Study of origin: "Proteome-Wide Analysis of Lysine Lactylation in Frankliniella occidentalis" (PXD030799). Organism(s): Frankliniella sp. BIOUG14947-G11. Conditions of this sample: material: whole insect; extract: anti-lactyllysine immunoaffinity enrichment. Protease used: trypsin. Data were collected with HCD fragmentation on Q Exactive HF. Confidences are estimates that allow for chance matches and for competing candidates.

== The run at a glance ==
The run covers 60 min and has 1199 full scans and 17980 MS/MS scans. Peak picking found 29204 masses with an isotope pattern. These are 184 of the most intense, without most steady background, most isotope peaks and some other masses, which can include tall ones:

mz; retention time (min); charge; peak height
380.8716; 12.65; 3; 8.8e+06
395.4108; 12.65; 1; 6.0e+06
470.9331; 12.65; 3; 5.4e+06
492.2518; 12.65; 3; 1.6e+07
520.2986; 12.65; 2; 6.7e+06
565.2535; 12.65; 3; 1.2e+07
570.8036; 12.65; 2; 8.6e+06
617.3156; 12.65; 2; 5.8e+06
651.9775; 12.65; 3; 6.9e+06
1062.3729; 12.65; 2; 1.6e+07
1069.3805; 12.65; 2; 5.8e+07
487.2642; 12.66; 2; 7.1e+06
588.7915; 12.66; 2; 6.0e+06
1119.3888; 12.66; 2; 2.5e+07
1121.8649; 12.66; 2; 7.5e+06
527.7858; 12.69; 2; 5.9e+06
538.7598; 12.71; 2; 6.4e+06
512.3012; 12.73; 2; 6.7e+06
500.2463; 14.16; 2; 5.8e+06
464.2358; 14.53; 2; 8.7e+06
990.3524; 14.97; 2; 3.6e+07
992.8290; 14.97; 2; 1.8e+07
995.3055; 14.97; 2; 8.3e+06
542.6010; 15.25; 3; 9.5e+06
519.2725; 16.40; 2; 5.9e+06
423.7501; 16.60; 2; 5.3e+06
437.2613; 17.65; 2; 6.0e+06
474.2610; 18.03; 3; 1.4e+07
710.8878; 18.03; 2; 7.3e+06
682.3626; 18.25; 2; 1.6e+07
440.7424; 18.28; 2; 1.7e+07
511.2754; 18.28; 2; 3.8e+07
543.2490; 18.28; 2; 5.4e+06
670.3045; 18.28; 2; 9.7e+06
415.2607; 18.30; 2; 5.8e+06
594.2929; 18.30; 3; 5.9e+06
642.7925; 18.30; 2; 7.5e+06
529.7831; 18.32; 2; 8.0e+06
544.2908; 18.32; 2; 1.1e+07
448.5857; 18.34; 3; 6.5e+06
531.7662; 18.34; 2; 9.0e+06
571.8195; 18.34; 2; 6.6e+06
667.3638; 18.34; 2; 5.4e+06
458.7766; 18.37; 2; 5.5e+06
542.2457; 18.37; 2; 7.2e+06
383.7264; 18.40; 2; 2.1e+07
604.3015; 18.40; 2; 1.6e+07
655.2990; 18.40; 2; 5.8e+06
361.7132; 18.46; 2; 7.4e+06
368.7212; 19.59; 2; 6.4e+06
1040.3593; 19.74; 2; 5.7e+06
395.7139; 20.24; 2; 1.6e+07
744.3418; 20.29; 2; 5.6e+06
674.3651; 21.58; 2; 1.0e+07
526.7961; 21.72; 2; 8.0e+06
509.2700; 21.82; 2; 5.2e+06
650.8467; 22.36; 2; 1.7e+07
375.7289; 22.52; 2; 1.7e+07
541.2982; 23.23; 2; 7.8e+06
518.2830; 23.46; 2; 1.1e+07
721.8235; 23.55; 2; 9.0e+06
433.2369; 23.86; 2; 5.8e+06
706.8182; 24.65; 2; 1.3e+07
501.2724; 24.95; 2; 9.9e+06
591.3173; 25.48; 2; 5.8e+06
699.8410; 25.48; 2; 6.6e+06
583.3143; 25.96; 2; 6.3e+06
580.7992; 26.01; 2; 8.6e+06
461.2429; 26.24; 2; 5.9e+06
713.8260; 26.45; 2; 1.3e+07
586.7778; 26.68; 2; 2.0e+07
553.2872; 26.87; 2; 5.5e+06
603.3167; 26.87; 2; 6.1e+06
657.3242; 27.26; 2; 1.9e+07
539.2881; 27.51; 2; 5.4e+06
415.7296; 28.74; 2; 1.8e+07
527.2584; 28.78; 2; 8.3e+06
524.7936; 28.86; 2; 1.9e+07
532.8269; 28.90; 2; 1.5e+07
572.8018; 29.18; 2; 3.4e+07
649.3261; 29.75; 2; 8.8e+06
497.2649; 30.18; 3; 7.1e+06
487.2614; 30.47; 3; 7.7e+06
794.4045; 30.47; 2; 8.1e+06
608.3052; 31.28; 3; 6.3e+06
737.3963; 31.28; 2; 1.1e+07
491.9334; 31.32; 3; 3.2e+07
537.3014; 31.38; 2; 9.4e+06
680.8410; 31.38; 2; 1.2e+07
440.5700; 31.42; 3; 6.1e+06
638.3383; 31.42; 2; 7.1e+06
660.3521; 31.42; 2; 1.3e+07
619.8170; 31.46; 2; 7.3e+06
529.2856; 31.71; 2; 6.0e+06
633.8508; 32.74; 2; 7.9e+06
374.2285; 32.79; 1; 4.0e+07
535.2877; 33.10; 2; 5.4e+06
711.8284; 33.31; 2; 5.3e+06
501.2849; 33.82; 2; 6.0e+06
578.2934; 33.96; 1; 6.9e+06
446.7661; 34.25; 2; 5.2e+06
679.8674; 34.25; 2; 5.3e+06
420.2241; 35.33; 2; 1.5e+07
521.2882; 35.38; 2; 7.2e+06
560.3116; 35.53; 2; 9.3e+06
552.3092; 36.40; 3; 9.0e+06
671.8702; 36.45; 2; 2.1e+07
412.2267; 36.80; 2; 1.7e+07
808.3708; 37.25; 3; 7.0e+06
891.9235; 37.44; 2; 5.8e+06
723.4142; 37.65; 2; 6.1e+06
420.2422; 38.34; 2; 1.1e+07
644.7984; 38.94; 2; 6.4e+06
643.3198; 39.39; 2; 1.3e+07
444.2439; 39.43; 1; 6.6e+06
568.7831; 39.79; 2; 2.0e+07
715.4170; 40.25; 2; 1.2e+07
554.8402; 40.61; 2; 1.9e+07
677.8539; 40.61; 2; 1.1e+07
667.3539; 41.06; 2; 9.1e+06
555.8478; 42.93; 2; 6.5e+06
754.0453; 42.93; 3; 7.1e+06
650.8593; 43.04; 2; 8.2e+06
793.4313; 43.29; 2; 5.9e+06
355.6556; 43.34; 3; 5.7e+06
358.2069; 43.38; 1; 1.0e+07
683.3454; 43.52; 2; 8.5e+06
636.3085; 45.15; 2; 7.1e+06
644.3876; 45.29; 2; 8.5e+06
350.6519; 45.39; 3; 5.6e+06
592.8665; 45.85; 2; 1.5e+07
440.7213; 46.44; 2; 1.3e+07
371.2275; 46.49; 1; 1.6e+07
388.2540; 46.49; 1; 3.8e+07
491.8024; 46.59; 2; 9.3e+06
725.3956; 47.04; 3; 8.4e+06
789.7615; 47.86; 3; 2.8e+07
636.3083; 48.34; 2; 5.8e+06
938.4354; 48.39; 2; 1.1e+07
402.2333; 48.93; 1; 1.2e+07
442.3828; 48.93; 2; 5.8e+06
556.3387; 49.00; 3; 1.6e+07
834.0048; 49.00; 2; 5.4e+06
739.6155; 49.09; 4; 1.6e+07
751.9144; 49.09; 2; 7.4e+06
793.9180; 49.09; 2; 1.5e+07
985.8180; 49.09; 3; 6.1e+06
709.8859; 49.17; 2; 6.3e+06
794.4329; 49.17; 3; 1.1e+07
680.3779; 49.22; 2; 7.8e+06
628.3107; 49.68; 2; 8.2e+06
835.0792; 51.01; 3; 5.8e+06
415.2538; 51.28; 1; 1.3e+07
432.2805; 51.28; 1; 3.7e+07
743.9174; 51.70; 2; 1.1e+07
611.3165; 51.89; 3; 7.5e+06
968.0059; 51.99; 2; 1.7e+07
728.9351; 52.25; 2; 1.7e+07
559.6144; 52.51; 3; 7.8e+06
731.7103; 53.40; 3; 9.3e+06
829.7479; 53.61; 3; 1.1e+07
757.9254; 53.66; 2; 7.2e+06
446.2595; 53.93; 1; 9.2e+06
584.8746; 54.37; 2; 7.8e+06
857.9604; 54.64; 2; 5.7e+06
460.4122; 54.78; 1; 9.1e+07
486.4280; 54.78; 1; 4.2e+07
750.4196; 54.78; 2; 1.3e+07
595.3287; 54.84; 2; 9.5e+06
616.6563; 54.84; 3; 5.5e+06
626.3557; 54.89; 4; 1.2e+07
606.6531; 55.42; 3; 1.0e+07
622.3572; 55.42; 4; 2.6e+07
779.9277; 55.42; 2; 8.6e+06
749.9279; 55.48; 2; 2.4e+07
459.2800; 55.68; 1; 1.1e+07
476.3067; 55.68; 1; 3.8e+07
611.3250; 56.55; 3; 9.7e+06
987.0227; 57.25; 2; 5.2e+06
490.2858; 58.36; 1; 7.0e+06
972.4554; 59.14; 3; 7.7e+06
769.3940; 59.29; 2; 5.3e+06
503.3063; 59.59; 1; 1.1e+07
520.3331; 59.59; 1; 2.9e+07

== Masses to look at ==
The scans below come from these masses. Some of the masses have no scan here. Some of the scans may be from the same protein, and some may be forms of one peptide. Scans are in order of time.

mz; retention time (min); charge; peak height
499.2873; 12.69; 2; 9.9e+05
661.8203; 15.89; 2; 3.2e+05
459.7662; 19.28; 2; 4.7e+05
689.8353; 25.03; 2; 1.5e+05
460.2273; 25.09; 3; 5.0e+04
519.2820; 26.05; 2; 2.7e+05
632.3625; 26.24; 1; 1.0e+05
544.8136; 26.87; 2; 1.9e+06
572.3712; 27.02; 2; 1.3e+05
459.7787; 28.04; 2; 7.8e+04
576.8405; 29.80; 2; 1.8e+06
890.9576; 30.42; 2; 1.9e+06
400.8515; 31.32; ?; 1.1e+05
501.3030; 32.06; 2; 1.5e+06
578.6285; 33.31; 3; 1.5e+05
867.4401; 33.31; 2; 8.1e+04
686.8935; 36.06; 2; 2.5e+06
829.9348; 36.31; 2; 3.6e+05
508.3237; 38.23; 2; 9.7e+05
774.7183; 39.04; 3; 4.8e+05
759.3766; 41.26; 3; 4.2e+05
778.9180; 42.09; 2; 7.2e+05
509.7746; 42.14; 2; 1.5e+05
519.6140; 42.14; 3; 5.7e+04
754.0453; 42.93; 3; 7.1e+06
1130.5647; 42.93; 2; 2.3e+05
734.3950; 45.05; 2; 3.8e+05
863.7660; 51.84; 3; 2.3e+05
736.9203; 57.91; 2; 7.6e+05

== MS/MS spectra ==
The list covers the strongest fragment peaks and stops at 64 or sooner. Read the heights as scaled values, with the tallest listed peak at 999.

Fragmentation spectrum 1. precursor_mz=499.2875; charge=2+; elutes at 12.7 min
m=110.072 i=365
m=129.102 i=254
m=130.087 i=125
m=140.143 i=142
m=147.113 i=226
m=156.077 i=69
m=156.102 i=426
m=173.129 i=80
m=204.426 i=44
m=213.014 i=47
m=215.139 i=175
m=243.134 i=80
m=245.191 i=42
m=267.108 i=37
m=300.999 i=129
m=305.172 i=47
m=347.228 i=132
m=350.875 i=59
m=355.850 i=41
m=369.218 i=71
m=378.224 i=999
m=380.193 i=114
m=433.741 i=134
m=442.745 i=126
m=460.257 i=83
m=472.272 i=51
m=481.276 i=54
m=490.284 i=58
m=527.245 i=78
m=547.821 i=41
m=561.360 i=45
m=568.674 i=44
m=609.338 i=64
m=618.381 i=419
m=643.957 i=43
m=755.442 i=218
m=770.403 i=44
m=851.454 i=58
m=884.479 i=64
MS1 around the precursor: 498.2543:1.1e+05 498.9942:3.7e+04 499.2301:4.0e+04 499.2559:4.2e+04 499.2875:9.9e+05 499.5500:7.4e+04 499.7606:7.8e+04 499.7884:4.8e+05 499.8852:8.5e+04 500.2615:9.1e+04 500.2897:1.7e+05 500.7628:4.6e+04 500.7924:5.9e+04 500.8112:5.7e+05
What each peak is: 147.113 (y1+ +K); 347.228 (y2+ +K[+72.0211]); 561.360 (y4+ +TI); 618.381 (y5+ +G); 755.442 (y6+ +H); 378.224 (y6++); 884.479 (y7+ +E); 442.745 (y7++); 243.134 (b2+ +LE); 380.193 (b3+ +H); 851.454 (b7+); 129.102 (y1-H2O+); 130.087 (y1-NH3+); 369.218 (y6-H2O++); 433.741 (y7-H2O++); 215.139 (a2+); 490.284 (p-H2O++); 267.108 (int EH); 110.072 (immonium H)
Candidate peptides: {"LEHGTIK[+72.0211]K": "90%"}
Source protein: Elongation factor Tu (LOC113205966, A0A6J1S8S7, Frankliniella occidentalis)

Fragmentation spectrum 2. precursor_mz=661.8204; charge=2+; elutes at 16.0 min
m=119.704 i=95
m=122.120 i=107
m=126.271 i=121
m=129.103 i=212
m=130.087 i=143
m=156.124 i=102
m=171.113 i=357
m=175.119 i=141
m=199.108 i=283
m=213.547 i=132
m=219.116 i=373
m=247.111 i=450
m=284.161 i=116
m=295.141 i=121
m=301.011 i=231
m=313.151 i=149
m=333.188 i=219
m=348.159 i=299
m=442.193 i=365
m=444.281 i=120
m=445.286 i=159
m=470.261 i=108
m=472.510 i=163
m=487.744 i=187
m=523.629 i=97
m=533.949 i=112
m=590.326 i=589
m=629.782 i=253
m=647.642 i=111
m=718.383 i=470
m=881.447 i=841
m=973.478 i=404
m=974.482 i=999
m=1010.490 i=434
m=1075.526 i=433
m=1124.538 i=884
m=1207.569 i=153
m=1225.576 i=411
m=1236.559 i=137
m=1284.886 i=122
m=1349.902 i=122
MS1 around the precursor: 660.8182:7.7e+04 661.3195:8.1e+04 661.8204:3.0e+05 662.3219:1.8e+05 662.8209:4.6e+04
What each peak is: 175.119 (y1+ +R); 333.188 (y3+ +SA); 590.326 (y5+ +GK[+72.0211]); 718.383 (y6+ +Q); 881.447 (y7+ +Y); 1010.490 (y8+ +E); 1124.538 (y9+ +N); 1225.576 (y10+ +T); 199.108 (b2+ +PT); 313.151 (b3+ +N); 442.193 (b4+ +E); 1207.569 (y10-H2O+); 295.141 (b3-H2O+); 171.113 (a2+)
Candidate peptides: {"PTNEYQGK[+72.0211]SAR": "90%"}
Source protein: Paramyosin (LOC113210410, A0A9C6TY76, Frankliniella occidentalis)

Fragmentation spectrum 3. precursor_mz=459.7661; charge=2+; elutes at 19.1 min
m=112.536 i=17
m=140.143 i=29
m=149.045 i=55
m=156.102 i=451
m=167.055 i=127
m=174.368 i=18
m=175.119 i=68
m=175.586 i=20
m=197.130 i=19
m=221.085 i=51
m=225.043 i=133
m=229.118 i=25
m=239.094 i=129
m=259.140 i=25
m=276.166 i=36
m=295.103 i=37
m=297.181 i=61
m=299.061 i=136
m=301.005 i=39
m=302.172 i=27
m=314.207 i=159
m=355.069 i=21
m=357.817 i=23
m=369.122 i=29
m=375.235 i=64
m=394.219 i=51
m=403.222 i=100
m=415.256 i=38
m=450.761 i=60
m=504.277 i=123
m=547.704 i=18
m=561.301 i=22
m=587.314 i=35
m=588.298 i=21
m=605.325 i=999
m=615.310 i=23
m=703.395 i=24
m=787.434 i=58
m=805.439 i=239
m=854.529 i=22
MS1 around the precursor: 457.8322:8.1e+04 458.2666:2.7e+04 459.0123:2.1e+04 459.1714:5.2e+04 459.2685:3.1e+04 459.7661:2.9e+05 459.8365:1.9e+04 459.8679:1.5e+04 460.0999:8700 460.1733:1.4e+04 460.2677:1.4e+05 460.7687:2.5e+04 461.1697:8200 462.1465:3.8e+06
What each peak is: 175.119 (y1+ +R); 276.166 (y2+ +T); 375.235 (y3+ +V); 504.277 (y4+ +E); 605.325 (y5+ +T); 805.439 (y6+ +K[+72.0211]); 403.222 (y6++); 314.207 (b2+ +LK[+72.0211]); 415.256 (b3+ +T); 259.140 (y2-NH3+); 587.314 (y5-H2O+); 588.298 (y5-NH3+); 787.434 (y6-H2O+); 394.219 (y6-H2O++); 297.181 (b2-NH3+); 450.761 (p-H2O++); 229.118 (int EV); 302.172 (int K[+72.0211]T)
Candidate peptides: {"LK[+72.0211]TEVTR": "75%"}
Source protein: Paramyosin (LOC113210410, A0A9C6TY76, Frankliniella occidentalis), if the peptide is right

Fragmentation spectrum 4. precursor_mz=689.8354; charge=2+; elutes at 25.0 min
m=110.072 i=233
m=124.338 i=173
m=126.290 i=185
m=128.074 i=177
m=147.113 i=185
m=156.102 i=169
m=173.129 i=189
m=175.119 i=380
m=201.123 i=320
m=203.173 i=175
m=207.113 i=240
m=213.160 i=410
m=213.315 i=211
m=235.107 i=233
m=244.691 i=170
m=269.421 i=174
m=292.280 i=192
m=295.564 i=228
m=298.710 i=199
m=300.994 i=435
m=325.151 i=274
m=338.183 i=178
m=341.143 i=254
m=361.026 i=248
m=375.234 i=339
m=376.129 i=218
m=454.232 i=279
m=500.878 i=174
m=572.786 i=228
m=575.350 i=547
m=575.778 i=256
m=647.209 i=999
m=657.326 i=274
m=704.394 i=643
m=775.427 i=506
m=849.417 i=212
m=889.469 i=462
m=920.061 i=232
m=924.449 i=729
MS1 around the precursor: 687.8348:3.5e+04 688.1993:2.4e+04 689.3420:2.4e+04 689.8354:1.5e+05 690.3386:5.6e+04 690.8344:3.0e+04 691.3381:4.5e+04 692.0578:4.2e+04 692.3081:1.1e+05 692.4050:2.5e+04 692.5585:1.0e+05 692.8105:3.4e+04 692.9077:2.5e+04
What each peak is: 175.119 (y1+ +R); 375.234 (y2+ +K[+72.0211]); 575.350 (y4+ +SL); 704.394 (y5+ +E); 775.427 (y6+ +A); 889.469 (y7+ +N); 575.778 (y9++ +NM[+15.9949]); 325.151 (b3-H2O+); 201.123 (a2+); 376.129 (int NM[+15.9949]N)
Candidate peptides: {"EVNM[+15.9949]NAESLK[+72.0211]R": "90%"}
Source protein: V-type proton ATPase subunit a (LOC113211913, A0A6J1SYB1, Frankliniella occidentalis)

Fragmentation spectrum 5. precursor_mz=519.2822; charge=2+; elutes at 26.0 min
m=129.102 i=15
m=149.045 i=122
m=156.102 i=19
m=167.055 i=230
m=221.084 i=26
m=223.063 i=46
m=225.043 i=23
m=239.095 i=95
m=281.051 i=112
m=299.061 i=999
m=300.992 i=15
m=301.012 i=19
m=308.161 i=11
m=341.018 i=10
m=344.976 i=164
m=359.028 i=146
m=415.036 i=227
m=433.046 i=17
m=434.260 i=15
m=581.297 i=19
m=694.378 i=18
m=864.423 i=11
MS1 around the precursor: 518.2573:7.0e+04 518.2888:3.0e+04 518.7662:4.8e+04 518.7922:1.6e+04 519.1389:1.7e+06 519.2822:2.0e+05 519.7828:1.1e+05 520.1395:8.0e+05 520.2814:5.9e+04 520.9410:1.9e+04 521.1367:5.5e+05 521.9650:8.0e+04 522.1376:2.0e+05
What each peak is: 434.260 (y3+ +SK[+72.0211]K); 581.297 (y4+ +M[+15.9949]); 694.378 (y5+ +L); 129.102 (y1-H2O+)
Candidate peptides: {"ETILM[+15.9949]SK[+72.0211]K": "40%"}
Source protein: Elongation factor Tu (LOC113205966, A0A6J1S8S7, Frankliniella occidentalis), if the peptide is right

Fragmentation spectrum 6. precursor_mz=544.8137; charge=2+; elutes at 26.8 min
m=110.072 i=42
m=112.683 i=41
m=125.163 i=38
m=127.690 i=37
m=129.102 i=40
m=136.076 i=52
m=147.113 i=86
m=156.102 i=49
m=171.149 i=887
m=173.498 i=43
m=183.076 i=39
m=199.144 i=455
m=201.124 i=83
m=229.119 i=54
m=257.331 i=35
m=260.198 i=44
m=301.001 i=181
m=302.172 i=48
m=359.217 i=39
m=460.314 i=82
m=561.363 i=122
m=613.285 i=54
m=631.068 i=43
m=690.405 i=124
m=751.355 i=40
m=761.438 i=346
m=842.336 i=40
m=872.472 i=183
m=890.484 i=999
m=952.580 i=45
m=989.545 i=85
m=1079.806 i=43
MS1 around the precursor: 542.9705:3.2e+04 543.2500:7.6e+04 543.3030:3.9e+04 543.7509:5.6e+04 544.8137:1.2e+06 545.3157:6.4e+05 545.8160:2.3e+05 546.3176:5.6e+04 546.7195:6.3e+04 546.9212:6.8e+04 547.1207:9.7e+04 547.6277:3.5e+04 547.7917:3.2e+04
What each peak is: 147.113 (y1+ +K); 260.198 (y2+ +L); 460.314 (y3+ +K[+72.0211]); 561.363 (y4+ +T); 690.405 (y5+ +E); 761.438 (y6+ +A); 890.484 (y7+ +E); 989.545 (y8+ +V); 199.144 (b2+ +VV); 129.102 (y1-H2O+); 872.472 (y7-H2O+); 171.149 (a2+); 201.124 (int VE-CO); 229.119 (int VE); 302.172 (int TK[+72.0211])
Candidate peptides: {"VVEAETK[+72.0211]LK": "90%"}
Source protein: Paramyosin (LOC113210410, A0A9C6TY76, Frankliniella occidentalis)

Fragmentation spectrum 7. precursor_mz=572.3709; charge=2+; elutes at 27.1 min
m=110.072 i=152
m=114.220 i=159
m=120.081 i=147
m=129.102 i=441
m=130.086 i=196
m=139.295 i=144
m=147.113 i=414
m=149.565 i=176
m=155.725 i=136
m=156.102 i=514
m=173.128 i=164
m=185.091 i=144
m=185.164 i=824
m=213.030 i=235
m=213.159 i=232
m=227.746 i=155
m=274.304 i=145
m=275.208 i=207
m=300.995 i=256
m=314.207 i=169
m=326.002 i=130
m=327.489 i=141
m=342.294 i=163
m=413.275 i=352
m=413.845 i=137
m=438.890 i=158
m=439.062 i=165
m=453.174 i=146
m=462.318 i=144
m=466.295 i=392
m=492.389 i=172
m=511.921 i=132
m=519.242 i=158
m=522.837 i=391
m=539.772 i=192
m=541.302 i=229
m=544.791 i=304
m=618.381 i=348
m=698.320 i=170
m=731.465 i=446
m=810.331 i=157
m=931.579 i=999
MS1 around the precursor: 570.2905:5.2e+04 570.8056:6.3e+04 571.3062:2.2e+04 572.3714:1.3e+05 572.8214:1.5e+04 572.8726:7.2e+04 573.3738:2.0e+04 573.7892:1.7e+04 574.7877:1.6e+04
What each peak is: 147.113 (y1+ +K); 275.208 (y2+ +K); 618.381 (y5+ +ETI); 731.465 (y6+ +I); 931.579 (y7+ +K[+72.0211]); 466.295 (y7++); 522.837 (y8++ +I); 213.159 (b2+ +VI); 413.275 (b3+ +K[+72.0211]); 129.102 (y1-H2O+); 130.086 (y1-NH3+); 185.164 (a2+); 314.207 (int IK[+72.0211])
Candidate peptides: {"VIK[+72.0211]IETIKK": "75%"}
Source protein: Paramyosin (LOC113210410, A0A9C6TY76, Frankliniella occidentalis), if the peptide is right

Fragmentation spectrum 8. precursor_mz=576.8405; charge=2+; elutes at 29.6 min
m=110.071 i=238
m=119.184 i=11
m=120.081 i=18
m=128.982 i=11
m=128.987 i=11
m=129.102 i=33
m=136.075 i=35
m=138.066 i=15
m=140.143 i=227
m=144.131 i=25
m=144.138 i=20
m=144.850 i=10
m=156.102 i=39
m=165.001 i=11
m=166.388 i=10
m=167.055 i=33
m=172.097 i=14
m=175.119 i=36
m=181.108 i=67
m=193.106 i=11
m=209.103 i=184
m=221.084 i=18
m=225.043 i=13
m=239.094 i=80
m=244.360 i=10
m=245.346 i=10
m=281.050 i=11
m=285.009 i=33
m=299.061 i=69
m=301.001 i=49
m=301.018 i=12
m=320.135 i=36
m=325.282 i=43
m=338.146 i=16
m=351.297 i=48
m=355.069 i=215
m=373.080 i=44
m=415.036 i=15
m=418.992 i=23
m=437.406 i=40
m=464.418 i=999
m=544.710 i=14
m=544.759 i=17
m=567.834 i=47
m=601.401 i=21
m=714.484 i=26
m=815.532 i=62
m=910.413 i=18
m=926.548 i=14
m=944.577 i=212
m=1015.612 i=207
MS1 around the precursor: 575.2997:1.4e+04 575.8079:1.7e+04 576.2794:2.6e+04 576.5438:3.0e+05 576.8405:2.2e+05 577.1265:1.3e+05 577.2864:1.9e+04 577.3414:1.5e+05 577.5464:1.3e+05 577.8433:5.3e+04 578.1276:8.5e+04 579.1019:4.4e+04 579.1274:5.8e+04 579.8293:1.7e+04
What each peak is: 175.119 (y1+ +R); 601.401 (y4+ +K[+72.0211]IL); 714.484 (y5+ +I); 815.532 (y6+ +T); 944.577 (y7+ +E); 1015.612 (y8+ +A); 209.103 (b2+ +HA); 338.146 (b3+ +E); 320.135 (b3-H2O+); 181.108 (a2+); 567.834 (p-H2O++); 110.071 (immonium H)
Candidate peptides: {"HAETIK[+72.0211]ILR": "90%"}
Source protein: Paramyosin (LOC113210410, A0A9C6TY76, Frankliniella occidentalis)

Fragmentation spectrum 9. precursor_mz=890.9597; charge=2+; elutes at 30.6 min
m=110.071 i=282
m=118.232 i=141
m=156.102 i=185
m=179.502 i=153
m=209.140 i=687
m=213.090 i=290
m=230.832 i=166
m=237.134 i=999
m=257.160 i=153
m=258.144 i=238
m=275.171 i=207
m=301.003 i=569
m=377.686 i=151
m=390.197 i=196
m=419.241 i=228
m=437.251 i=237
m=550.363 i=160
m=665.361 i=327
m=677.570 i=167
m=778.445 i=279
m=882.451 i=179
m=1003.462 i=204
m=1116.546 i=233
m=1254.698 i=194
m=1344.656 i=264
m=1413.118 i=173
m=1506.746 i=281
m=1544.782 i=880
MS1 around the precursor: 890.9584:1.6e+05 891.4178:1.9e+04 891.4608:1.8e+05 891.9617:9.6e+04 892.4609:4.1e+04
What each peak is: 275.171 (y2+ +QK); 390.197 (y3+ +D); 1003.462 (y8+); 1116.546 (y9+ +L); 1344.656 (y11+ +EV); 1544.782 (y12+ +K[+72.0211]); 237.134 (b2+ +HV); 437.251 (b3+ +K[+72.0211]); 665.361 (b5+ +EV); 778.445 (b6+ +L); 1506.746 (b12+); 257.160 (y2-H2O+); 258.144 (y2-NH3+); 419.241 (b3-H2O+); 209.140 (a2+); 882.451 (p-NH3++); 110.071 (immonium H)
Candidate peptides: {"HVK[+72.0211]EVLIQNEEDQK": "40%"}
Source protein: Paramyosin (LOC113210410, A0A9C6TY76, Frankliniella occidentalis), if the peptide is right

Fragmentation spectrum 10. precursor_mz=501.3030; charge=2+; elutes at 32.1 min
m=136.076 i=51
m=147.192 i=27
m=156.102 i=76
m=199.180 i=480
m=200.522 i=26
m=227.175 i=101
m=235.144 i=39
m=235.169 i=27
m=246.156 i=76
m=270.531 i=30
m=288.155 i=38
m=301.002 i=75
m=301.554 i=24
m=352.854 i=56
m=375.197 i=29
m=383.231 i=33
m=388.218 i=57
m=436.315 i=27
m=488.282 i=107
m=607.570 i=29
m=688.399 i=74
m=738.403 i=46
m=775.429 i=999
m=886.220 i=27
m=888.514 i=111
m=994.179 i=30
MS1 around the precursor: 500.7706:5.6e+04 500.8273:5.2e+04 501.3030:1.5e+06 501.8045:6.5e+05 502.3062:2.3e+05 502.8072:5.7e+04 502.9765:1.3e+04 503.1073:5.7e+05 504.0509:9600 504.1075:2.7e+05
What each peak is: 246.156 (y2+ +AR); 375.197 (y3+ +E); 488.282 (y4+ +L); 688.399 (y5+ +K[+72.0211]); 775.429 (y6+ +S); 388.218 (y6++); 888.514 (y7+ +I); 227.175 (b2+ +II); 199.180 (a2+); 288.155 (int SK[+72.0211])
Candidate peptides: {"IISK[+72.0211]LEAR": "75%"}
Source protein: Paramyosin (LOC113210410, A0A9C6TY76, Frankliniella occidentalis), if the peptide is right

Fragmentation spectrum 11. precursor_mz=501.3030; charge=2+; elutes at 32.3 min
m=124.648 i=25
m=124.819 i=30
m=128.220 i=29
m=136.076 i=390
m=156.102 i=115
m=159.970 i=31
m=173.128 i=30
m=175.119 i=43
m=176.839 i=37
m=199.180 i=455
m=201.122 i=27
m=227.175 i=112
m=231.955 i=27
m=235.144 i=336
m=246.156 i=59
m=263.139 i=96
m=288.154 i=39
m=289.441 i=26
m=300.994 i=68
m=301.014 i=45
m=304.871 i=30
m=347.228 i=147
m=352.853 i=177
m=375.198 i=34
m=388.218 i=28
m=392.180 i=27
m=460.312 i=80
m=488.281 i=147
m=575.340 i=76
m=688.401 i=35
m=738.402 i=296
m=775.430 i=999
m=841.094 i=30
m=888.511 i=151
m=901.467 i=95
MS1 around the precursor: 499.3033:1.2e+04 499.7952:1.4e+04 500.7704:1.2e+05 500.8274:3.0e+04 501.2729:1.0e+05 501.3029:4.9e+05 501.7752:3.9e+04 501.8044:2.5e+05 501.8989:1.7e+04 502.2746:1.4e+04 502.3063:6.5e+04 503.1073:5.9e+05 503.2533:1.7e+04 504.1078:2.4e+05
What each peak is: 175.119 (y1+ +R); 246.156 (y2+ +A); 375.198 (y3+ +E); 488.281 (y4+ +L); 688.401 (y5+ +K[+72.0211]); 775.430 (y6+ +S); 388.218 (y6++); 888.511 (y7+ +I); 227.175 (b2+ +II); 199.180 (a2+); 173.128 (int IS-CO); 201.122 (int IS); 288.154 (int SK[+72.0211])
Candidate peptides: {"IISK[+72.0211]LEAR": "75%"}
Source protein: Paramyosin (LOC113210410, A0A9C6TY76, Frankliniella occidentalis), if the peptide is right

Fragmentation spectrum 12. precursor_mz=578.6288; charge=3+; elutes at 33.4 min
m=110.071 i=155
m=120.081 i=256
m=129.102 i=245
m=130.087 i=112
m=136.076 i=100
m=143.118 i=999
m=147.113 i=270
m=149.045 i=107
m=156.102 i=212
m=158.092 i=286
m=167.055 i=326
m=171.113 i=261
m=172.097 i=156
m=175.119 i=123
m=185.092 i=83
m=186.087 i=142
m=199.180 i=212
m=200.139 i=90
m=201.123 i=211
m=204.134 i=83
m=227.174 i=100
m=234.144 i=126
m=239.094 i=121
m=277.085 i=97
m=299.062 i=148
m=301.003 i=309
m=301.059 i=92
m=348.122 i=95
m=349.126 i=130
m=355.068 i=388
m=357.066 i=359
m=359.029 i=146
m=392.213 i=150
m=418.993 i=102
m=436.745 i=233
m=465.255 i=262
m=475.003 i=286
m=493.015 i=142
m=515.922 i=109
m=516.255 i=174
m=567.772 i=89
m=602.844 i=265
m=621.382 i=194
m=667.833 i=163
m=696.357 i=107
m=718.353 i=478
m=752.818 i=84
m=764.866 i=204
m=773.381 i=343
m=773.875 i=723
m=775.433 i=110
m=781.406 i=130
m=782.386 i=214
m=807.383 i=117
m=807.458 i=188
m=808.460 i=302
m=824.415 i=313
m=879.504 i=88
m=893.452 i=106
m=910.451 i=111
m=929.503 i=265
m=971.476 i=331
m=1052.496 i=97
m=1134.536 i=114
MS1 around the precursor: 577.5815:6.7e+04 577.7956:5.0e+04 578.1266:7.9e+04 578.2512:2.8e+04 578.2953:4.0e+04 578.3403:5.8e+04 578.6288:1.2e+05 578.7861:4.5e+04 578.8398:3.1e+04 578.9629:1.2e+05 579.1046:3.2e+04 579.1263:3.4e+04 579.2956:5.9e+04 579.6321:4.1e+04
What each peak is: 147.113 (y1+ +K); 234.144 (y2+ +S); 392.213 (y4+ +GT); 781.406 (y7+ +FLE); 910.451 (y8+ +E); 1134.536 (y10+ +SH); 567.772 (y10++); 667.833 (y11++ +K[+72.0211]); 718.353 (y12++ +T); 782.386 (y13++ +Q); 171.113 (b2+ +GI); 824.415 (b7+); 129.102 (y1-H2O+); 130.087 (y1-NH3+); 773.381 (y13-H2O++); 773.875 (y13-NH3++); 143.118 (a2+); 110.071 (immonium H); 120.081 (immonium F)
Candidate peptides: {"GIQTK[+72.0211]SHEFLEGTSK": "90%"}
Source protein: Paramyosin (LOC113210410, A0A9C6TY76, Frankliniella occidentalis)

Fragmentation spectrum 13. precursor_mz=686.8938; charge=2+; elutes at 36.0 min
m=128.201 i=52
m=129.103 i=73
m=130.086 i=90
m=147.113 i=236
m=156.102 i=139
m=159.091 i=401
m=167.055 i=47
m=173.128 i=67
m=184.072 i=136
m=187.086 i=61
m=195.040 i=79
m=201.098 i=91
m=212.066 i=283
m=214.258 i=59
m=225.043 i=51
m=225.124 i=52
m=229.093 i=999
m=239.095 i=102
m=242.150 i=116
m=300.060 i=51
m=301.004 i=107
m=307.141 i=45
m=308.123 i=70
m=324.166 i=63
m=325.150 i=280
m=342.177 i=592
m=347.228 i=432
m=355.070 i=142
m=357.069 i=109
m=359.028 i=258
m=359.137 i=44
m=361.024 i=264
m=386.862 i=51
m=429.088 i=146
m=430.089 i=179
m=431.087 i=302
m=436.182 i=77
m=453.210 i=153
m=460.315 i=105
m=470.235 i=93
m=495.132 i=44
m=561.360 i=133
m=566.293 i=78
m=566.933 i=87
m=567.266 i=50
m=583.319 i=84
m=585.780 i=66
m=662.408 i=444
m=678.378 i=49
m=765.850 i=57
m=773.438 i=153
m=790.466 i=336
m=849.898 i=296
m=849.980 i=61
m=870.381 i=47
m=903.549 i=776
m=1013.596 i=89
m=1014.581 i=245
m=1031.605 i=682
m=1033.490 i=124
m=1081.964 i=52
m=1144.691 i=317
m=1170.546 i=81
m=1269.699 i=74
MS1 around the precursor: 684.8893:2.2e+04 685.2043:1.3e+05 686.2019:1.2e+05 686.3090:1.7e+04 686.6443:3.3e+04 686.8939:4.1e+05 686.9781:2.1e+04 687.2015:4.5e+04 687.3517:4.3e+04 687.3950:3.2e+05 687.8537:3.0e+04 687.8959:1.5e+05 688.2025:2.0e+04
What each peak is: 147.113 (y1+ +K); 347.228 (y2+ +K[+72.0211]); 460.315 (y3+ +I); 561.360 (y4+ +T); 662.408 (y5+ +T); 790.466 (y6+ +Q); 903.549 (y7+ +L); 1031.605 (y8+ +Q); 1144.691 (y9+ +L); 229.093 (b2+ +NN); 342.177 (b3+ +L); 470.235 (b4+ +Q); 583.319 (b5+ +L); 129.103 (y1-H2O+); 130.086 (y1-NH3+); 773.438 (y6-NH3+); 1013.596 (y8-H2O+); 1014.581 (y8-NH3+); 212.066 (b2-NH3+); 324.166 (b3-H2O+); 325.150 (b3-NH3+); 453.210 (b4-NH3+); 566.293 (b5-NH3+); 201.098 (a2+); 678.378 (p-NH3++); 242.150 (int LQ)
Candidate peptides: {"NNLQLQTTIK[+72.0211]K": "90%"}
Source protein: Paramyosin (LOC113210410, A0A9C6TY76, Frankliniella occidentalis)

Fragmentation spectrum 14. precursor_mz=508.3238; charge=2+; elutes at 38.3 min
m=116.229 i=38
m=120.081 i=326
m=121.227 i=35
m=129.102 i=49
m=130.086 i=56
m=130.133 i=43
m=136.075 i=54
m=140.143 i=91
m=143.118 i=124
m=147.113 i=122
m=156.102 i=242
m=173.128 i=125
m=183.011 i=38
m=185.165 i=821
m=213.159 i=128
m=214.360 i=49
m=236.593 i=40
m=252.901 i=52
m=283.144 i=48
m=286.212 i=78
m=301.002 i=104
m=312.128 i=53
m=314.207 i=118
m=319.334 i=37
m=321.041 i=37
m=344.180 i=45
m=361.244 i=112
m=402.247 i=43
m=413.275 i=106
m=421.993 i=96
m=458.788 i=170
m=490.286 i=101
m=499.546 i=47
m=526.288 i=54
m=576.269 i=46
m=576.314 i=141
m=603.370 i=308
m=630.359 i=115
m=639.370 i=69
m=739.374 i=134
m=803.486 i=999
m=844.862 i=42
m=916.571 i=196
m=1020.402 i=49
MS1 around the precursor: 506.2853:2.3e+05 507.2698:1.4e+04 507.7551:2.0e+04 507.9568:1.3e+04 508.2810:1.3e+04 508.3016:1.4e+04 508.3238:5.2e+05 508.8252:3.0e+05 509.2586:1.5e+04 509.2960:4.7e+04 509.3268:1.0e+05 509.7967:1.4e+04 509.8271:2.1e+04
What each peak is: 147.113 (y1+ +K); 361.244 (y3+ +TI); 490.286 (y4+ +E); 603.370 (y5+ +I); 803.486 (y6+ +K[+72.0211]); 402.247 (y6++); 916.571 (y7+ +I); 458.788 (y7++); 213.159 (b2+ +VI); 413.275 (b3+ +K[+72.0211]); 129.102 (y1-H2O+); 130.086 (y1-NH3+); 185.165 (a2+); 286.212 (int IK[+72.0211]-CO); 314.207 (int IK[+72.0211]); 344.180 (int IET)
Candidate peptides: {"VIK[+72.0211]IETIK": "90%"}
Source protein: Paramyosin (LOC113210410, A0A9C6TY76, Frankliniella occidentalis)

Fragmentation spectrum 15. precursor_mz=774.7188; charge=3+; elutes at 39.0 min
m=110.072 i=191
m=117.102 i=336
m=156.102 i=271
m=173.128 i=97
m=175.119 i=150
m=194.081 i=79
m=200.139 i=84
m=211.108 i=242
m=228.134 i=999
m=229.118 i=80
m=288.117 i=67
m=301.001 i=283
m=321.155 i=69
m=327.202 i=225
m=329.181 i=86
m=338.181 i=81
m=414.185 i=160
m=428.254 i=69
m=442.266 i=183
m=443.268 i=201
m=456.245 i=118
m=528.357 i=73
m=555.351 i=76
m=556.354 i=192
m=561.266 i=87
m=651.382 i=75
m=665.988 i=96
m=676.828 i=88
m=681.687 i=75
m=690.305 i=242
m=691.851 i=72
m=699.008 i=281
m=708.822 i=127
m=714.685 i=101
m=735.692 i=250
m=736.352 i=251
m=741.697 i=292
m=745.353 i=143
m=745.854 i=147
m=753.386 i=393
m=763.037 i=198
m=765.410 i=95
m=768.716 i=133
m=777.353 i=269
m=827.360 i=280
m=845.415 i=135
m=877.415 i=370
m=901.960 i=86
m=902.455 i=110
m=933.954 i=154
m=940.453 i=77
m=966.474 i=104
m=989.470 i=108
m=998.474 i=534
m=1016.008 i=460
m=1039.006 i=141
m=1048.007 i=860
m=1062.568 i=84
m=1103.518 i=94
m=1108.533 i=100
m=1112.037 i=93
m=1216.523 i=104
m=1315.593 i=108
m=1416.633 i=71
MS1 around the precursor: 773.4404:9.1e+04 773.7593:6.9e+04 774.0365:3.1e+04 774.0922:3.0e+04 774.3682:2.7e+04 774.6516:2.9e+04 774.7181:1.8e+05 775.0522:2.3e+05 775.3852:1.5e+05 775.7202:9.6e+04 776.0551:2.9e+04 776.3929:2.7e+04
What each peak is: 175.119 (y1+ +R); 561.266 (y4+ +EQE); 690.305 (y5+ +E); 827.360 (y6+ +H); 414.185 (y6++); 940.453 (y7+ +L); 1216.523 (y9+ +EM[+15.9949]); 1315.593 (y10+ +V); 1416.633 (y11+ +T); 708.822 (y11++); 777.353 (y12++ +H); 877.415 (y13++ +K[+72.0211]); 933.954 (y14++ +L); 998.474 (y15++ +E); 665.988 (y15+++); 1048.007 (y16++ +V); 699.008 (y16+++); 1112.037 (y17++ +Q); 741.697 (y17+++); 228.134 (b2+ +VQ); 327.202 (b3+ +V); 456.245 (b4+ +E); 691.851 (b11++); 676.828 (y11-CH4SO++); 745.353 (y12-CH4SO++); 845.415 (y13-CH4SO++); 901.960 (y14-CH4SO++); 966.474 (y15-CH4SO++); 989.470 (y15-H2O++); 1016.008 (y16-CH4SO++); 1039.006 (y16-H2O++); 1103.518 (y17-NH3++); 211.108 (b2-NH3+); 200.139 (a2+); 753.386 (p-CH4SO+++); 768.716 (p-H2O+++); 229.118 (int VE); 338.181 (int K[+72.0211]H); 110.072 (immonium H); 745.854 (y12-CH4SO++ isotope); 902.455 (y14-CH4SO++ isotope)
Candidate peptides: {"VQVELK[+72.0211]HTVEM[+15.9949]LHEEQER": "90%"}
Source protein: Paramyosin (LOC113210410, A0A9C6TY76, Frankliniella occidentalis)

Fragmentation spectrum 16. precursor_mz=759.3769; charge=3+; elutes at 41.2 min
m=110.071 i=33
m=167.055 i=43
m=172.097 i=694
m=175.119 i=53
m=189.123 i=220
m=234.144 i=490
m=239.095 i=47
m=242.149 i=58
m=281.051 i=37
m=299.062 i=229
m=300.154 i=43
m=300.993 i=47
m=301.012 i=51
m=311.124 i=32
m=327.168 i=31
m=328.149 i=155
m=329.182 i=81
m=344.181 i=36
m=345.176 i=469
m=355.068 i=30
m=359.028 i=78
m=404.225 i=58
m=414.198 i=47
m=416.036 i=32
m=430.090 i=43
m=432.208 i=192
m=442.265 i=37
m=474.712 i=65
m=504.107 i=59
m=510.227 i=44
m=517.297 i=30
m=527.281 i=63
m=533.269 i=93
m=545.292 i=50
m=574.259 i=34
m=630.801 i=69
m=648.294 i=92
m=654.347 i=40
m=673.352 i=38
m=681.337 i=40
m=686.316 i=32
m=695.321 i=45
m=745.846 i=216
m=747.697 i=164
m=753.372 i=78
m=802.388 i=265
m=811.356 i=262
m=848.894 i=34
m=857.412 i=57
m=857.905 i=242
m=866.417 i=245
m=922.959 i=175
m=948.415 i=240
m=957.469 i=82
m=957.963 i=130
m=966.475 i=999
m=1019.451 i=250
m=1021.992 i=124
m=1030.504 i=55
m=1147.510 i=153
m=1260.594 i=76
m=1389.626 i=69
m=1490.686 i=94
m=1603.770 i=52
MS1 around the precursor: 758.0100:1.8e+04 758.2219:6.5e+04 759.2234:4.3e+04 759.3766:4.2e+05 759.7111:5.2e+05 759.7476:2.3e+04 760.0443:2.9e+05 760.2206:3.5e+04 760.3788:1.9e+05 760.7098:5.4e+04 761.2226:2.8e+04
What each peak is: 175.119 (y1+ +R); 404.225 (y3+ +TQ); 533.269 (y4+ +E); 648.294 (y5+ +D); 811.356 (y6+ +Y); 948.415 (y7+ +H); 474.712 (y7++); 1019.451 (y8+ +A); 510.227 (y8++); 1147.510 (y9+ +Q); 574.259 (y9++); 1260.594 (y10+ +L); 630.801 (y10++); 1389.626 (y11+ +E); 695.321 (y11++); 1490.686 (y12+ +T); 745.846 (y12++); 1603.770 (y13+ +L); 802.388 (y13++); 866.417 (y14++ +Q); 922.959 (y15++ +L); 966.475 (y16++ +S); 344.181 (b2+ +K[+86.0368]Q[+0.9840]); 686.316 (y11-H2O++); 857.412 (y14-H2O++); 857.905 (y14-NH3++); 957.469 (y16-H2O++); 957.963 (y16-NH3++); 1021.992 (y17-H2O++); 654.347 (b5-H2O+); 753.372 (p-NH3+++); 242.149 (int LQ); 329.182 (int SLQ); 442.265 (int SLQL); 110.071 (immonium H)
Candidate peptides: {"K[+86.0368]Q[+0.9840]SLQLTELQAHYDETQR via the M+1 peak": "80%", "K[+86.0368]QSLQLTELQAHYDETQR via the M+2 peak": "10%"}
Either deamidation, or the instrument picked a heavier isotope.
Source protein: Paramyosin (LOC113210410, A0A9C6TY76, Frankliniella occidentalis)

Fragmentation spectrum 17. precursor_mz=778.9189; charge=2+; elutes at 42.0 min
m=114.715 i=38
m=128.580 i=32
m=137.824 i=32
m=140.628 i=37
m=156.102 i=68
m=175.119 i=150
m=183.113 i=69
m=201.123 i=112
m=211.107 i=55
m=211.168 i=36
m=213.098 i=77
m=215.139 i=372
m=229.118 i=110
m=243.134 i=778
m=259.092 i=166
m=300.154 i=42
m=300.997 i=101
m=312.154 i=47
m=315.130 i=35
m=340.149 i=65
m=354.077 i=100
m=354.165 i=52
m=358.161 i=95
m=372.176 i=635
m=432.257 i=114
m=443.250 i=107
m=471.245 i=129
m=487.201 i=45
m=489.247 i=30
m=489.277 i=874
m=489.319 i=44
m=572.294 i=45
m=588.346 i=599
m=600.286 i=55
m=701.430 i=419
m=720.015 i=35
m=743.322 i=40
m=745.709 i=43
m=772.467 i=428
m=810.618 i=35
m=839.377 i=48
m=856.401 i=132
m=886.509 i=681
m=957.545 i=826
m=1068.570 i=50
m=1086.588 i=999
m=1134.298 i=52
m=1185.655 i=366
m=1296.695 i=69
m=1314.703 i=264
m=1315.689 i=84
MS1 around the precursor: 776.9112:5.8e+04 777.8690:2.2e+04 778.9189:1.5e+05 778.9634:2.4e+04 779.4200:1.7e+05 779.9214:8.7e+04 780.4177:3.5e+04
What each peak is: 175.119 (y1+ +R); 432.257 (y3+ +GK[+72.0211]); 489.277 (y4+ +G); 588.346 (y5+ +V); 701.430 (y6+ +I); 772.467 (y7+ +A); 886.509 (y8+ +N); 957.545 (y9+ +A); 1086.588 (y10+ +E); 1185.655 (y11+ +V); 1314.703 (y12+ +E); 243.134 (b2+ +LE); 372.176 (b3+ +E); 471.245 (b4+ +V); 600.286 (b5+ +E); 856.401 (b8+ +ANA); 1296.695 (y12-H2O+); 354.165 (b3-H2O+); 839.377 (b8-NH3+); 215.139 (a2+); 443.250 (a4+); 572.294 (a5+); 201.123 (int EV-CO); 211.107 (int EV-H2O); 229.118 (int EV); 259.092 (int EE); 300.154 (int VEA); 315.130 (int EAN); 340.149 (int EEV-H2O); 358.161 (int EEV); 487.201 (int EEVE)
Candidate peptides: {"LEEVEANAIVGGK[+72.0211]R": "90%"}
Source protein: Paramyosin (LOC113210410, A0A9C6TY76, Frankliniella occidentalis)

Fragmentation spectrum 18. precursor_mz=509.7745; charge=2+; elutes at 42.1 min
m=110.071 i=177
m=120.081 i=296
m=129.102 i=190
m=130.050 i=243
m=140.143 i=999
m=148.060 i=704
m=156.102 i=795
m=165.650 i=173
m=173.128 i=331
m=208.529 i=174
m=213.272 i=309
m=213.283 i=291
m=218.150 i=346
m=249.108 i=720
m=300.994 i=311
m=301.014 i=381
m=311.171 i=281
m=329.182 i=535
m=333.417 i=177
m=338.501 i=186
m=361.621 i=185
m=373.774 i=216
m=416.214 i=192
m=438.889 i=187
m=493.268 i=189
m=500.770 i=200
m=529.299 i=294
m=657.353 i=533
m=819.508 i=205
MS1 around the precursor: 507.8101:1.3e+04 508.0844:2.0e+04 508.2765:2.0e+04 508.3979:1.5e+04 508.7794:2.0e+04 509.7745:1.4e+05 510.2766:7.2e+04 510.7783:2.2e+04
What each peak is: 148.060 (y1+ +E); 249.108 (y2+ +T); 329.182 (b2+ +K[+72.0211]Q); 416.214 (b3+ +S); 529.299 (b4+ +L); 657.353 (b5+ +Q); 130.050 (y1-H2O+); 311.171 (b2-H2O+); 173.128 (a1+); 500.770 (p-H2O++)
Candidate peptides: {"K[+72.0211]QSLQLTE": "90%"}
Source protein: Paramyosin (LOC113210410, A0A9C6TY76, Frankliniella occidentalis)

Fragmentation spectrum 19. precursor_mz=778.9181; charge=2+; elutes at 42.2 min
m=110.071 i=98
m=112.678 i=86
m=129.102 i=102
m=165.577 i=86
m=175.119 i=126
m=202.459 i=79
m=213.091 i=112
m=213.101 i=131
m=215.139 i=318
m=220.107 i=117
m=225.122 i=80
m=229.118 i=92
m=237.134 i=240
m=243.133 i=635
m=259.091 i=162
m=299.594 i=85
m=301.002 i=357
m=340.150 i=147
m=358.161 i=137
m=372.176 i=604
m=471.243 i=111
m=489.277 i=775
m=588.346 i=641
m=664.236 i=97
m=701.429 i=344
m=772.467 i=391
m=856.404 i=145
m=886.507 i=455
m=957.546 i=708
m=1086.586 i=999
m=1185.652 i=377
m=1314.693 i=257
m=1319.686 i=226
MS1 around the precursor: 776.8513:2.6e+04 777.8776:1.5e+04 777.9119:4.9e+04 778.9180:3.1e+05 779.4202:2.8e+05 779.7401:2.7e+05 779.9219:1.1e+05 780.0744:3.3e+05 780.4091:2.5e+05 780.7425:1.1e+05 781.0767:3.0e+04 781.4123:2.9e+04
Same precursor as scan 17 and at about the same time. The peaks in common include scan 17's y5+, y6+, y7+, y8+, y9+, y10+, y11+ and y12+.
What each peak is: 175.119 (y1+ +R); 489.277 (y4+ +GGK[+72.0211]); 588.346 (y5+ +V); 701.429 (y6+ +I); 772.467 (y7+ +A); 886.507 (y8+ +N); 957.546 (y9+ +A); 1086.586 (y10+ +E); 1185.652 (y11+ +V); 1314.693 (y12+ +E); 243.133 (b2+ +LE); 372.176 (b3+ +E); 471.243 (b4+ +V); 856.404 (b8+); 225.122 (b2-H2O+); 215.139 (a2+); 229.118 (int EV); 259.091 (int EE); 340.150 (int EEV-H2O); 358.161 (int EEV)
Candidate peptides: {"LEEVEANAIVGGK[+72.0211]R": "90%"}
Source protein: Paramyosin (LOC113210410, A0A9C6TY76, Frankliniella occidentalis)

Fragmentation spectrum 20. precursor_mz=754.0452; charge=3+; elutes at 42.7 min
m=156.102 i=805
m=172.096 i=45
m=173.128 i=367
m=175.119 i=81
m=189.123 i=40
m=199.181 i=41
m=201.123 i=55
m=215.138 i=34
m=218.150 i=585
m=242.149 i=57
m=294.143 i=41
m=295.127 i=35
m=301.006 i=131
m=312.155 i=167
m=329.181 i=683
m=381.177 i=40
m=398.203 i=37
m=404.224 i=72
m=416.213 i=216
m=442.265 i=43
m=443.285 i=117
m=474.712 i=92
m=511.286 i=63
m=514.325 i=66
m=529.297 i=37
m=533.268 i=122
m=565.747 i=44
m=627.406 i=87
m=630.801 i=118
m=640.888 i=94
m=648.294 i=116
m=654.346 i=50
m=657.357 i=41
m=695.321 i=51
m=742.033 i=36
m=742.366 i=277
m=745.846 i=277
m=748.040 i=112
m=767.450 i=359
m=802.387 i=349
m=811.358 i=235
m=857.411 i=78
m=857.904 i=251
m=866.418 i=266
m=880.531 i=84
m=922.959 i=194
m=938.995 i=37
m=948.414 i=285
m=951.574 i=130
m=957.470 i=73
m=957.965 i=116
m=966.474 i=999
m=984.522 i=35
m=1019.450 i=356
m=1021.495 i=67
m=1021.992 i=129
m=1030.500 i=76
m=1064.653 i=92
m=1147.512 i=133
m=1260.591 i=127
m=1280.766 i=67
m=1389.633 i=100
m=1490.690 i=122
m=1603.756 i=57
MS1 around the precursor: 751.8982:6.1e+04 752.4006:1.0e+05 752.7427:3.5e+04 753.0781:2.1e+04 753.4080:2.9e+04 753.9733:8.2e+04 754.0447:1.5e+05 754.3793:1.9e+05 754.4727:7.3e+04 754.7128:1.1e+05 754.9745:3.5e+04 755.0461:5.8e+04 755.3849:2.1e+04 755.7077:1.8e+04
Relative to scan 18, the neutral mass is about 1241.58 Da heavier. The peaks in common include scan 18's b2+, b3+, b4+ and b5+. Shifted by that mass: that scan's y1+ to 1389.633 (y11+ here), y2+ to 1490.690 (y12+ here).
What each peak is: 175.119 (y1+ +R); 404.224 (y3+ +TQ); 533.268 (y4+ +E); 648.294 (y5+ +D); 811.358 (y6+ +Y); 948.414 (y7+ +H); 474.712 (y7++); 1019.450 (y8+ +A); 1147.512 (y9+ +Q); 1260.591 (y10+ +L); 630.801 (y10++); 1389.633 (y11+ +E); 695.321 (y11++); 1490.690 (y12+ +T); 745.846 (y12++); 1603.756 (y13+ +L); 802.387 (y13++); 866.418 (y14++ +Q); 922.959 (y15++ +L); 966.474 (y16++ +S); 1030.500 (y17++ +Q); 329.181 (b2+ +K[+72.0211]Q); 416.213 (b3+ +S); 529.297 (b4+ +L); 657.357 (b5+ +Q); 565.747 (y9-NH3++); 857.411 (y14-H2O++); 857.904 (y14-NH3++); 957.470 (y16-H2O++); 957.965 (y16-NH3++); 1021.495 (y17-H2O++); 1021.992 (y17-NH3++); 312.155 (b2-NH3+); 398.203 (b3-H2O+); 511.286 (b4-H2O+); 173.128 (a1+); 748.040 (p-H2O+++); 201.123 (int SL); 215.138 (int LT); 242.149 (int LQ); 442.265 (int SLQL)
Candidate peptides: {"K[+72.0211]QSLQLTELQAHYDETQR": "90%"}
Source protein: Paramyosin (LOC113210410, A0A9C6TY76, Frankliniella occidentalis)

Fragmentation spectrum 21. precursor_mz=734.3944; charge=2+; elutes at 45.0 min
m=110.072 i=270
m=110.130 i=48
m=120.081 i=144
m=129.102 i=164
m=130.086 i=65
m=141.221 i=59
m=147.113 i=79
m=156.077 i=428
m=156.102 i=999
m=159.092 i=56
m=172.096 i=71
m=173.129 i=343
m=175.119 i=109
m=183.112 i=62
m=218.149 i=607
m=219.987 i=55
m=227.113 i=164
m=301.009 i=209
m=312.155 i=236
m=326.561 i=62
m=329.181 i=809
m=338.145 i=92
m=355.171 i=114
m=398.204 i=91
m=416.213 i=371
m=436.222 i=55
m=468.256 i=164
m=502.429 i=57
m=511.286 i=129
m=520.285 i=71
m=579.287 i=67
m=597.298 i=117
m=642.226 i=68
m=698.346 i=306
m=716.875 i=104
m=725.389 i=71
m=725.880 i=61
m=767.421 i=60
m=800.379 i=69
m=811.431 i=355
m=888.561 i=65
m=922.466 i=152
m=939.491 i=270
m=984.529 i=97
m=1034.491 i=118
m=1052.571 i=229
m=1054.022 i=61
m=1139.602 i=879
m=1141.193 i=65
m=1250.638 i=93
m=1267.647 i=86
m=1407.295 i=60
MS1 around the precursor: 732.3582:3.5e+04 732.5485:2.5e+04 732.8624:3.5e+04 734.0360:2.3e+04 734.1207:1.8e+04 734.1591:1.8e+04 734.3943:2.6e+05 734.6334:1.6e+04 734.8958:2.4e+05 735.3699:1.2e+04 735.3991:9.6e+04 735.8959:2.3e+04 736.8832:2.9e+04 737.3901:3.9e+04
Compared with scan 18, this peptide measures about 449.24 Da heavier. Shared peaks include that scan's b2+ and b3+. Moved by the same mass: that scan's y1+ to 597.298 (y5+ here), y2+ to 698.346 (y6+ here).
What each peak is: 156.077 (y1+ +H); 227.113 (y2+ +A); 355.171 (y3+ +Q); 468.256 (y4+ +L); 597.298 (y5+ +E); 698.346 (y6+ +T); 811.431 (y7+ +L); 939.491 (y8+ +Q); 1052.571 (y9+ +L); 1139.602 (y10+ +S); 329.181 (b2+ +K[+72.0211]Q); 416.213 (b3+ +S); 338.145 (y3-NH3+); 579.287 (y5-H2O+); 922.466 (y8-NH3+); 1250.638 (y11-NH3+); 312.155 (b2-NH3+); 398.204 (b3-H2O+); 511.286 (b4-H2O+); 173.129 (a1+); 725.389 (p-H2O++); 725.880 (p-NH3++); 110.072 (immonium H)
Candidate peptides: {"K[+72.0211]QSLQLTELQAH": "90%"}
Source protein: Paramyosin (LOC113210410, A0A9C6TY76, Frankliniella occidentalis)

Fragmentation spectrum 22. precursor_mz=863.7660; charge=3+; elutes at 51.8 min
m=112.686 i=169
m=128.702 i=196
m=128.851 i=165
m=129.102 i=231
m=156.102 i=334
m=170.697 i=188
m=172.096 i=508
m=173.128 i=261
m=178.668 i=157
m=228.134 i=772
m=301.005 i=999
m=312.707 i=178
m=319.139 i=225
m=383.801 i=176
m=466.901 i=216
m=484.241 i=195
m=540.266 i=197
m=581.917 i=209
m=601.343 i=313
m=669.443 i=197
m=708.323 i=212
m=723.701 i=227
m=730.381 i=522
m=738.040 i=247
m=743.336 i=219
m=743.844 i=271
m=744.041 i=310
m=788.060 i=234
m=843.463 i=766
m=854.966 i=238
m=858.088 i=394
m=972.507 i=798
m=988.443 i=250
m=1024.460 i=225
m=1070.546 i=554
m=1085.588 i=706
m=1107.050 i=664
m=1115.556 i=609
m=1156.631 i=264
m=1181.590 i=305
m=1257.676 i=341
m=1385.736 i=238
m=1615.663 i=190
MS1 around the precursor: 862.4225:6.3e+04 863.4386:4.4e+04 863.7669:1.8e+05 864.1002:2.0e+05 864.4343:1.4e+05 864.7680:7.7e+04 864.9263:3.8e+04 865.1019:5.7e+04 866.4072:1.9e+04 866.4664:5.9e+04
What each peak is: 601.343 (y5+); 730.381 (y6+ +E); 843.463 (y7+ +I); 972.507 (y8+ +E); 1085.588 (y9+ +I); 1156.631 (y10+ +A); 1257.676 (y11+ +T); 743.336 (b6+); 988.443 (b9+ +GTS); 708.323 (b12-NH3++); 743.844 (b13-NH3++)
Candidate peptides: {"SHEFLEGTSK[+86.0368]Q[+0.9840]TAIEIEQLNAR via the M+1 peak": "25%", "SHEFLEGTSK[+86.0368]QTAIEIEQLNAR via the M+2 peak": "15%"}
Either deamidation, or the instrument picked a heavier isotope.
Source protein: Paramyosin (LOC113210410, A0A9C6TY76, Frankliniella occidentalis), if the peptide is right

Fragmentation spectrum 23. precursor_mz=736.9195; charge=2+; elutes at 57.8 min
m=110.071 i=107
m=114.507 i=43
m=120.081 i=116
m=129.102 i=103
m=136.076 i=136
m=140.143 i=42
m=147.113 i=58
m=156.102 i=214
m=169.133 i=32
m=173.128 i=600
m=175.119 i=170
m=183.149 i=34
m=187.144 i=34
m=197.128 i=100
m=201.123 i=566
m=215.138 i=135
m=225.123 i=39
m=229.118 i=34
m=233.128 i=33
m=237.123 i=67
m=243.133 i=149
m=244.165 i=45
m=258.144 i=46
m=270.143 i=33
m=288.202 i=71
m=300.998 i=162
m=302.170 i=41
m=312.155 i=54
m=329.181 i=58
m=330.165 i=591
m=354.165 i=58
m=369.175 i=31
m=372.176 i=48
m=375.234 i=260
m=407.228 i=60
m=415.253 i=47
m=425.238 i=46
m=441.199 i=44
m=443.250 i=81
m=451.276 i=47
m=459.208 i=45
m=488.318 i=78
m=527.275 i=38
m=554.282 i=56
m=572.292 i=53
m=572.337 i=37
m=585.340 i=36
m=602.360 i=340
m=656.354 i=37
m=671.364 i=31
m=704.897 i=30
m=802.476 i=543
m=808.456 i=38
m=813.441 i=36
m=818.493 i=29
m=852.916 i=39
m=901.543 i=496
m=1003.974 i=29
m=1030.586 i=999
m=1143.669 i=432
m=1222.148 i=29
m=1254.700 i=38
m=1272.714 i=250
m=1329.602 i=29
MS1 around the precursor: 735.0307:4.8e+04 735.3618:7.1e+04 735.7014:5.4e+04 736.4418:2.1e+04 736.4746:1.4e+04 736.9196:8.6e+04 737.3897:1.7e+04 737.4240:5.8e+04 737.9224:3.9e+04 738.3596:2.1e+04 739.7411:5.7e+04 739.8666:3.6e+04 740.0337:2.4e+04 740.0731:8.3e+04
What each peak is: 175.119 (y1+ +R); 288.202 (y2+ +I); 375.234 (y3+ +S); 488.318 (y4+ +L); 602.360 (y5+ +N); 802.476 (y6+ +K[+72.0211]); 901.543 (y7+ +V); 451.276 (y7++); 1030.586 (y8+ +E); 1143.669 (y9+ +I); 572.337 (y9++); 1272.714 (y10+ +E); 201.123 (b2+ +SL); 330.165 (b3+ +E); 443.250 (b4+ +I); 572.292 (b5+ +E); 671.364 (b6+ +V); 1254.700 (y10-H2O+); 312.155 (b3-H2O+); 425.238 (b4-H2O+); 554.282 (b5-H2O+); 173.128 (a2+); 302.170 (a3+); 415.253 (a4+); 215.138 (int LE-CO); 225.123 (int LE-H2O); 229.118 (int EV); 243.133 (int LE); 354.165 (int EIE-H2O); 372.176 (int EIE)
Candidate peptides: {"SLEIEVK[+72.0211]NLSIR": "90%"}
Source protein: Paramyosin (LOC113210410, A0A9C6TY76, Frankliniella occidentalis)

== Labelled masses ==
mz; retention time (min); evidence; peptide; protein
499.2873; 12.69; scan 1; LEHGTIK[+72.0211]K; Elongation factor Tu (A0A6J1S8S7)
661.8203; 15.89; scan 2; PTNEYQGK[+72.0211]SAR; Paramyosin (A0A9C6TY76)
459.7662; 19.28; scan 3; LK[+72.0211]TEVTR (uncertain); Paramyosin (A0A9C6TY76), if the peptide is right
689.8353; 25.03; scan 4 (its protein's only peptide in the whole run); EVNM[+15.9949]NAESLK[+72.0211]R; V-type proton ATPase subunit a (A0A6J1SYB1) (rests on one peptide)
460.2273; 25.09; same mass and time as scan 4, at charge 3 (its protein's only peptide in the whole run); EVNM[+15.9949]NAESLK[+72.0211]R; V-type proton ATPase subunit a (A0A6J1SYB1) (rests on one peptide)
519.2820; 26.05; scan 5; ETILM[+15.9949]SK[+72.0211]K (only a guess); Elongation factor Tu (A0A6J1S8S7), if the peptide is right
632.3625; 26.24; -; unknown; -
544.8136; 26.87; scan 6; VVEAETK[+72.0211]LK; Paramyosin (A0A9C6TY76)
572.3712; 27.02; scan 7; VIK[+72.0211]IETIKK (uncertain); Paramyosin (A0A9C6TY76), if the peptide is right
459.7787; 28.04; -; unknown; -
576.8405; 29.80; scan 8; HAETIK[+72.0211]ILR; Paramyosin (A0A9C6TY76)
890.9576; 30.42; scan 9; HVK[+72.0211]EVLIQNEEDQK (only a guess); Paramyosin (A0A9C6TY76), if the peptide is right
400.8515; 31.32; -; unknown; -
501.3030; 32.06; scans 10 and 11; IISK[+72.0211]LEAR (uncertain); Paramyosin (A0A9C6TY76), if the peptide is right
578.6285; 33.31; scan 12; GIQTK[+72.0211]SHEFLEGTSK; Paramyosin (A0A9C6TY76)
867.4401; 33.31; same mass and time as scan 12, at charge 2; GIQTK[+72.0211]SHEFLEGTSK; Paramyosin (A0A9C6TY76)
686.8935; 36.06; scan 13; NNLQLQTTIK[+72.0211]K; Paramyosin (A0A9C6TY76)
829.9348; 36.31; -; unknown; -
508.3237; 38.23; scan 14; VIK[+72.0211]IETIK; Paramyosin (A0A9C6TY76)
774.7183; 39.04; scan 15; VQVELK[+72.0211]HTVEM[+15.9949]LHEEQER; Paramyosin (A0A9C6TY76)
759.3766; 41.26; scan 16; K[+86.0368]Q[+0.9840]SLQLTELQAHYDETQR via the M+1 peak (uncertain); Paramyosin (A0A9C6TY76)
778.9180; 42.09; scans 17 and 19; LEEVEANAIVGGK[+72.0211]R; Paramyosin (A0A9C6TY76)
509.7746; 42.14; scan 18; K[+72.0211]QSLQLTE; Paramyosin (A0A9C6TY76)
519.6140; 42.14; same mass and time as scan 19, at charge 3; LEEVEANAIVGGK[+72.0211]R; Paramyosin (A0A9C6TY76)
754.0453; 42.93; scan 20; K[+72.0211]QSLQLTELQAHYDETQR; Paramyosin (A0A9C6TY76)
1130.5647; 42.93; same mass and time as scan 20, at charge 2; K[+72.0211]QSLQLTELQAHYDETQR; Paramyosin (A0A9C6TY76)
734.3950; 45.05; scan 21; K[+72.0211]QSLQLTELQAH; Paramyosin (A0A9C6TY76)
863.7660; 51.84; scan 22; SHEFLEGTSK[+86.0368]Q[+0.9840]TAIEIEQLNAR via the M+1 peak (only a guess); Paramyosin (A0A9C6TY76), if the peptide is right
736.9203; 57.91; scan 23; SLEIEVK[+72.0211]NLSIR; Paramyosin (A0A9C6TY76)

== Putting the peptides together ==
- Scans 2, 6, 8, 12, 13, 14, 15, 16, 17, 18, 19, 20, 21 and 23: 12 peptides of Paramyosin (LOC113210410, A0A9C6TY76, Frankliniella occidentalis). These scans cover residues 219-229, 305-319, 332-340, 367-394, 490-515, 517-542 and 565-573 of its 683 residues. Scans 3, 7, 9, 10, 11 and 22 may belong here too.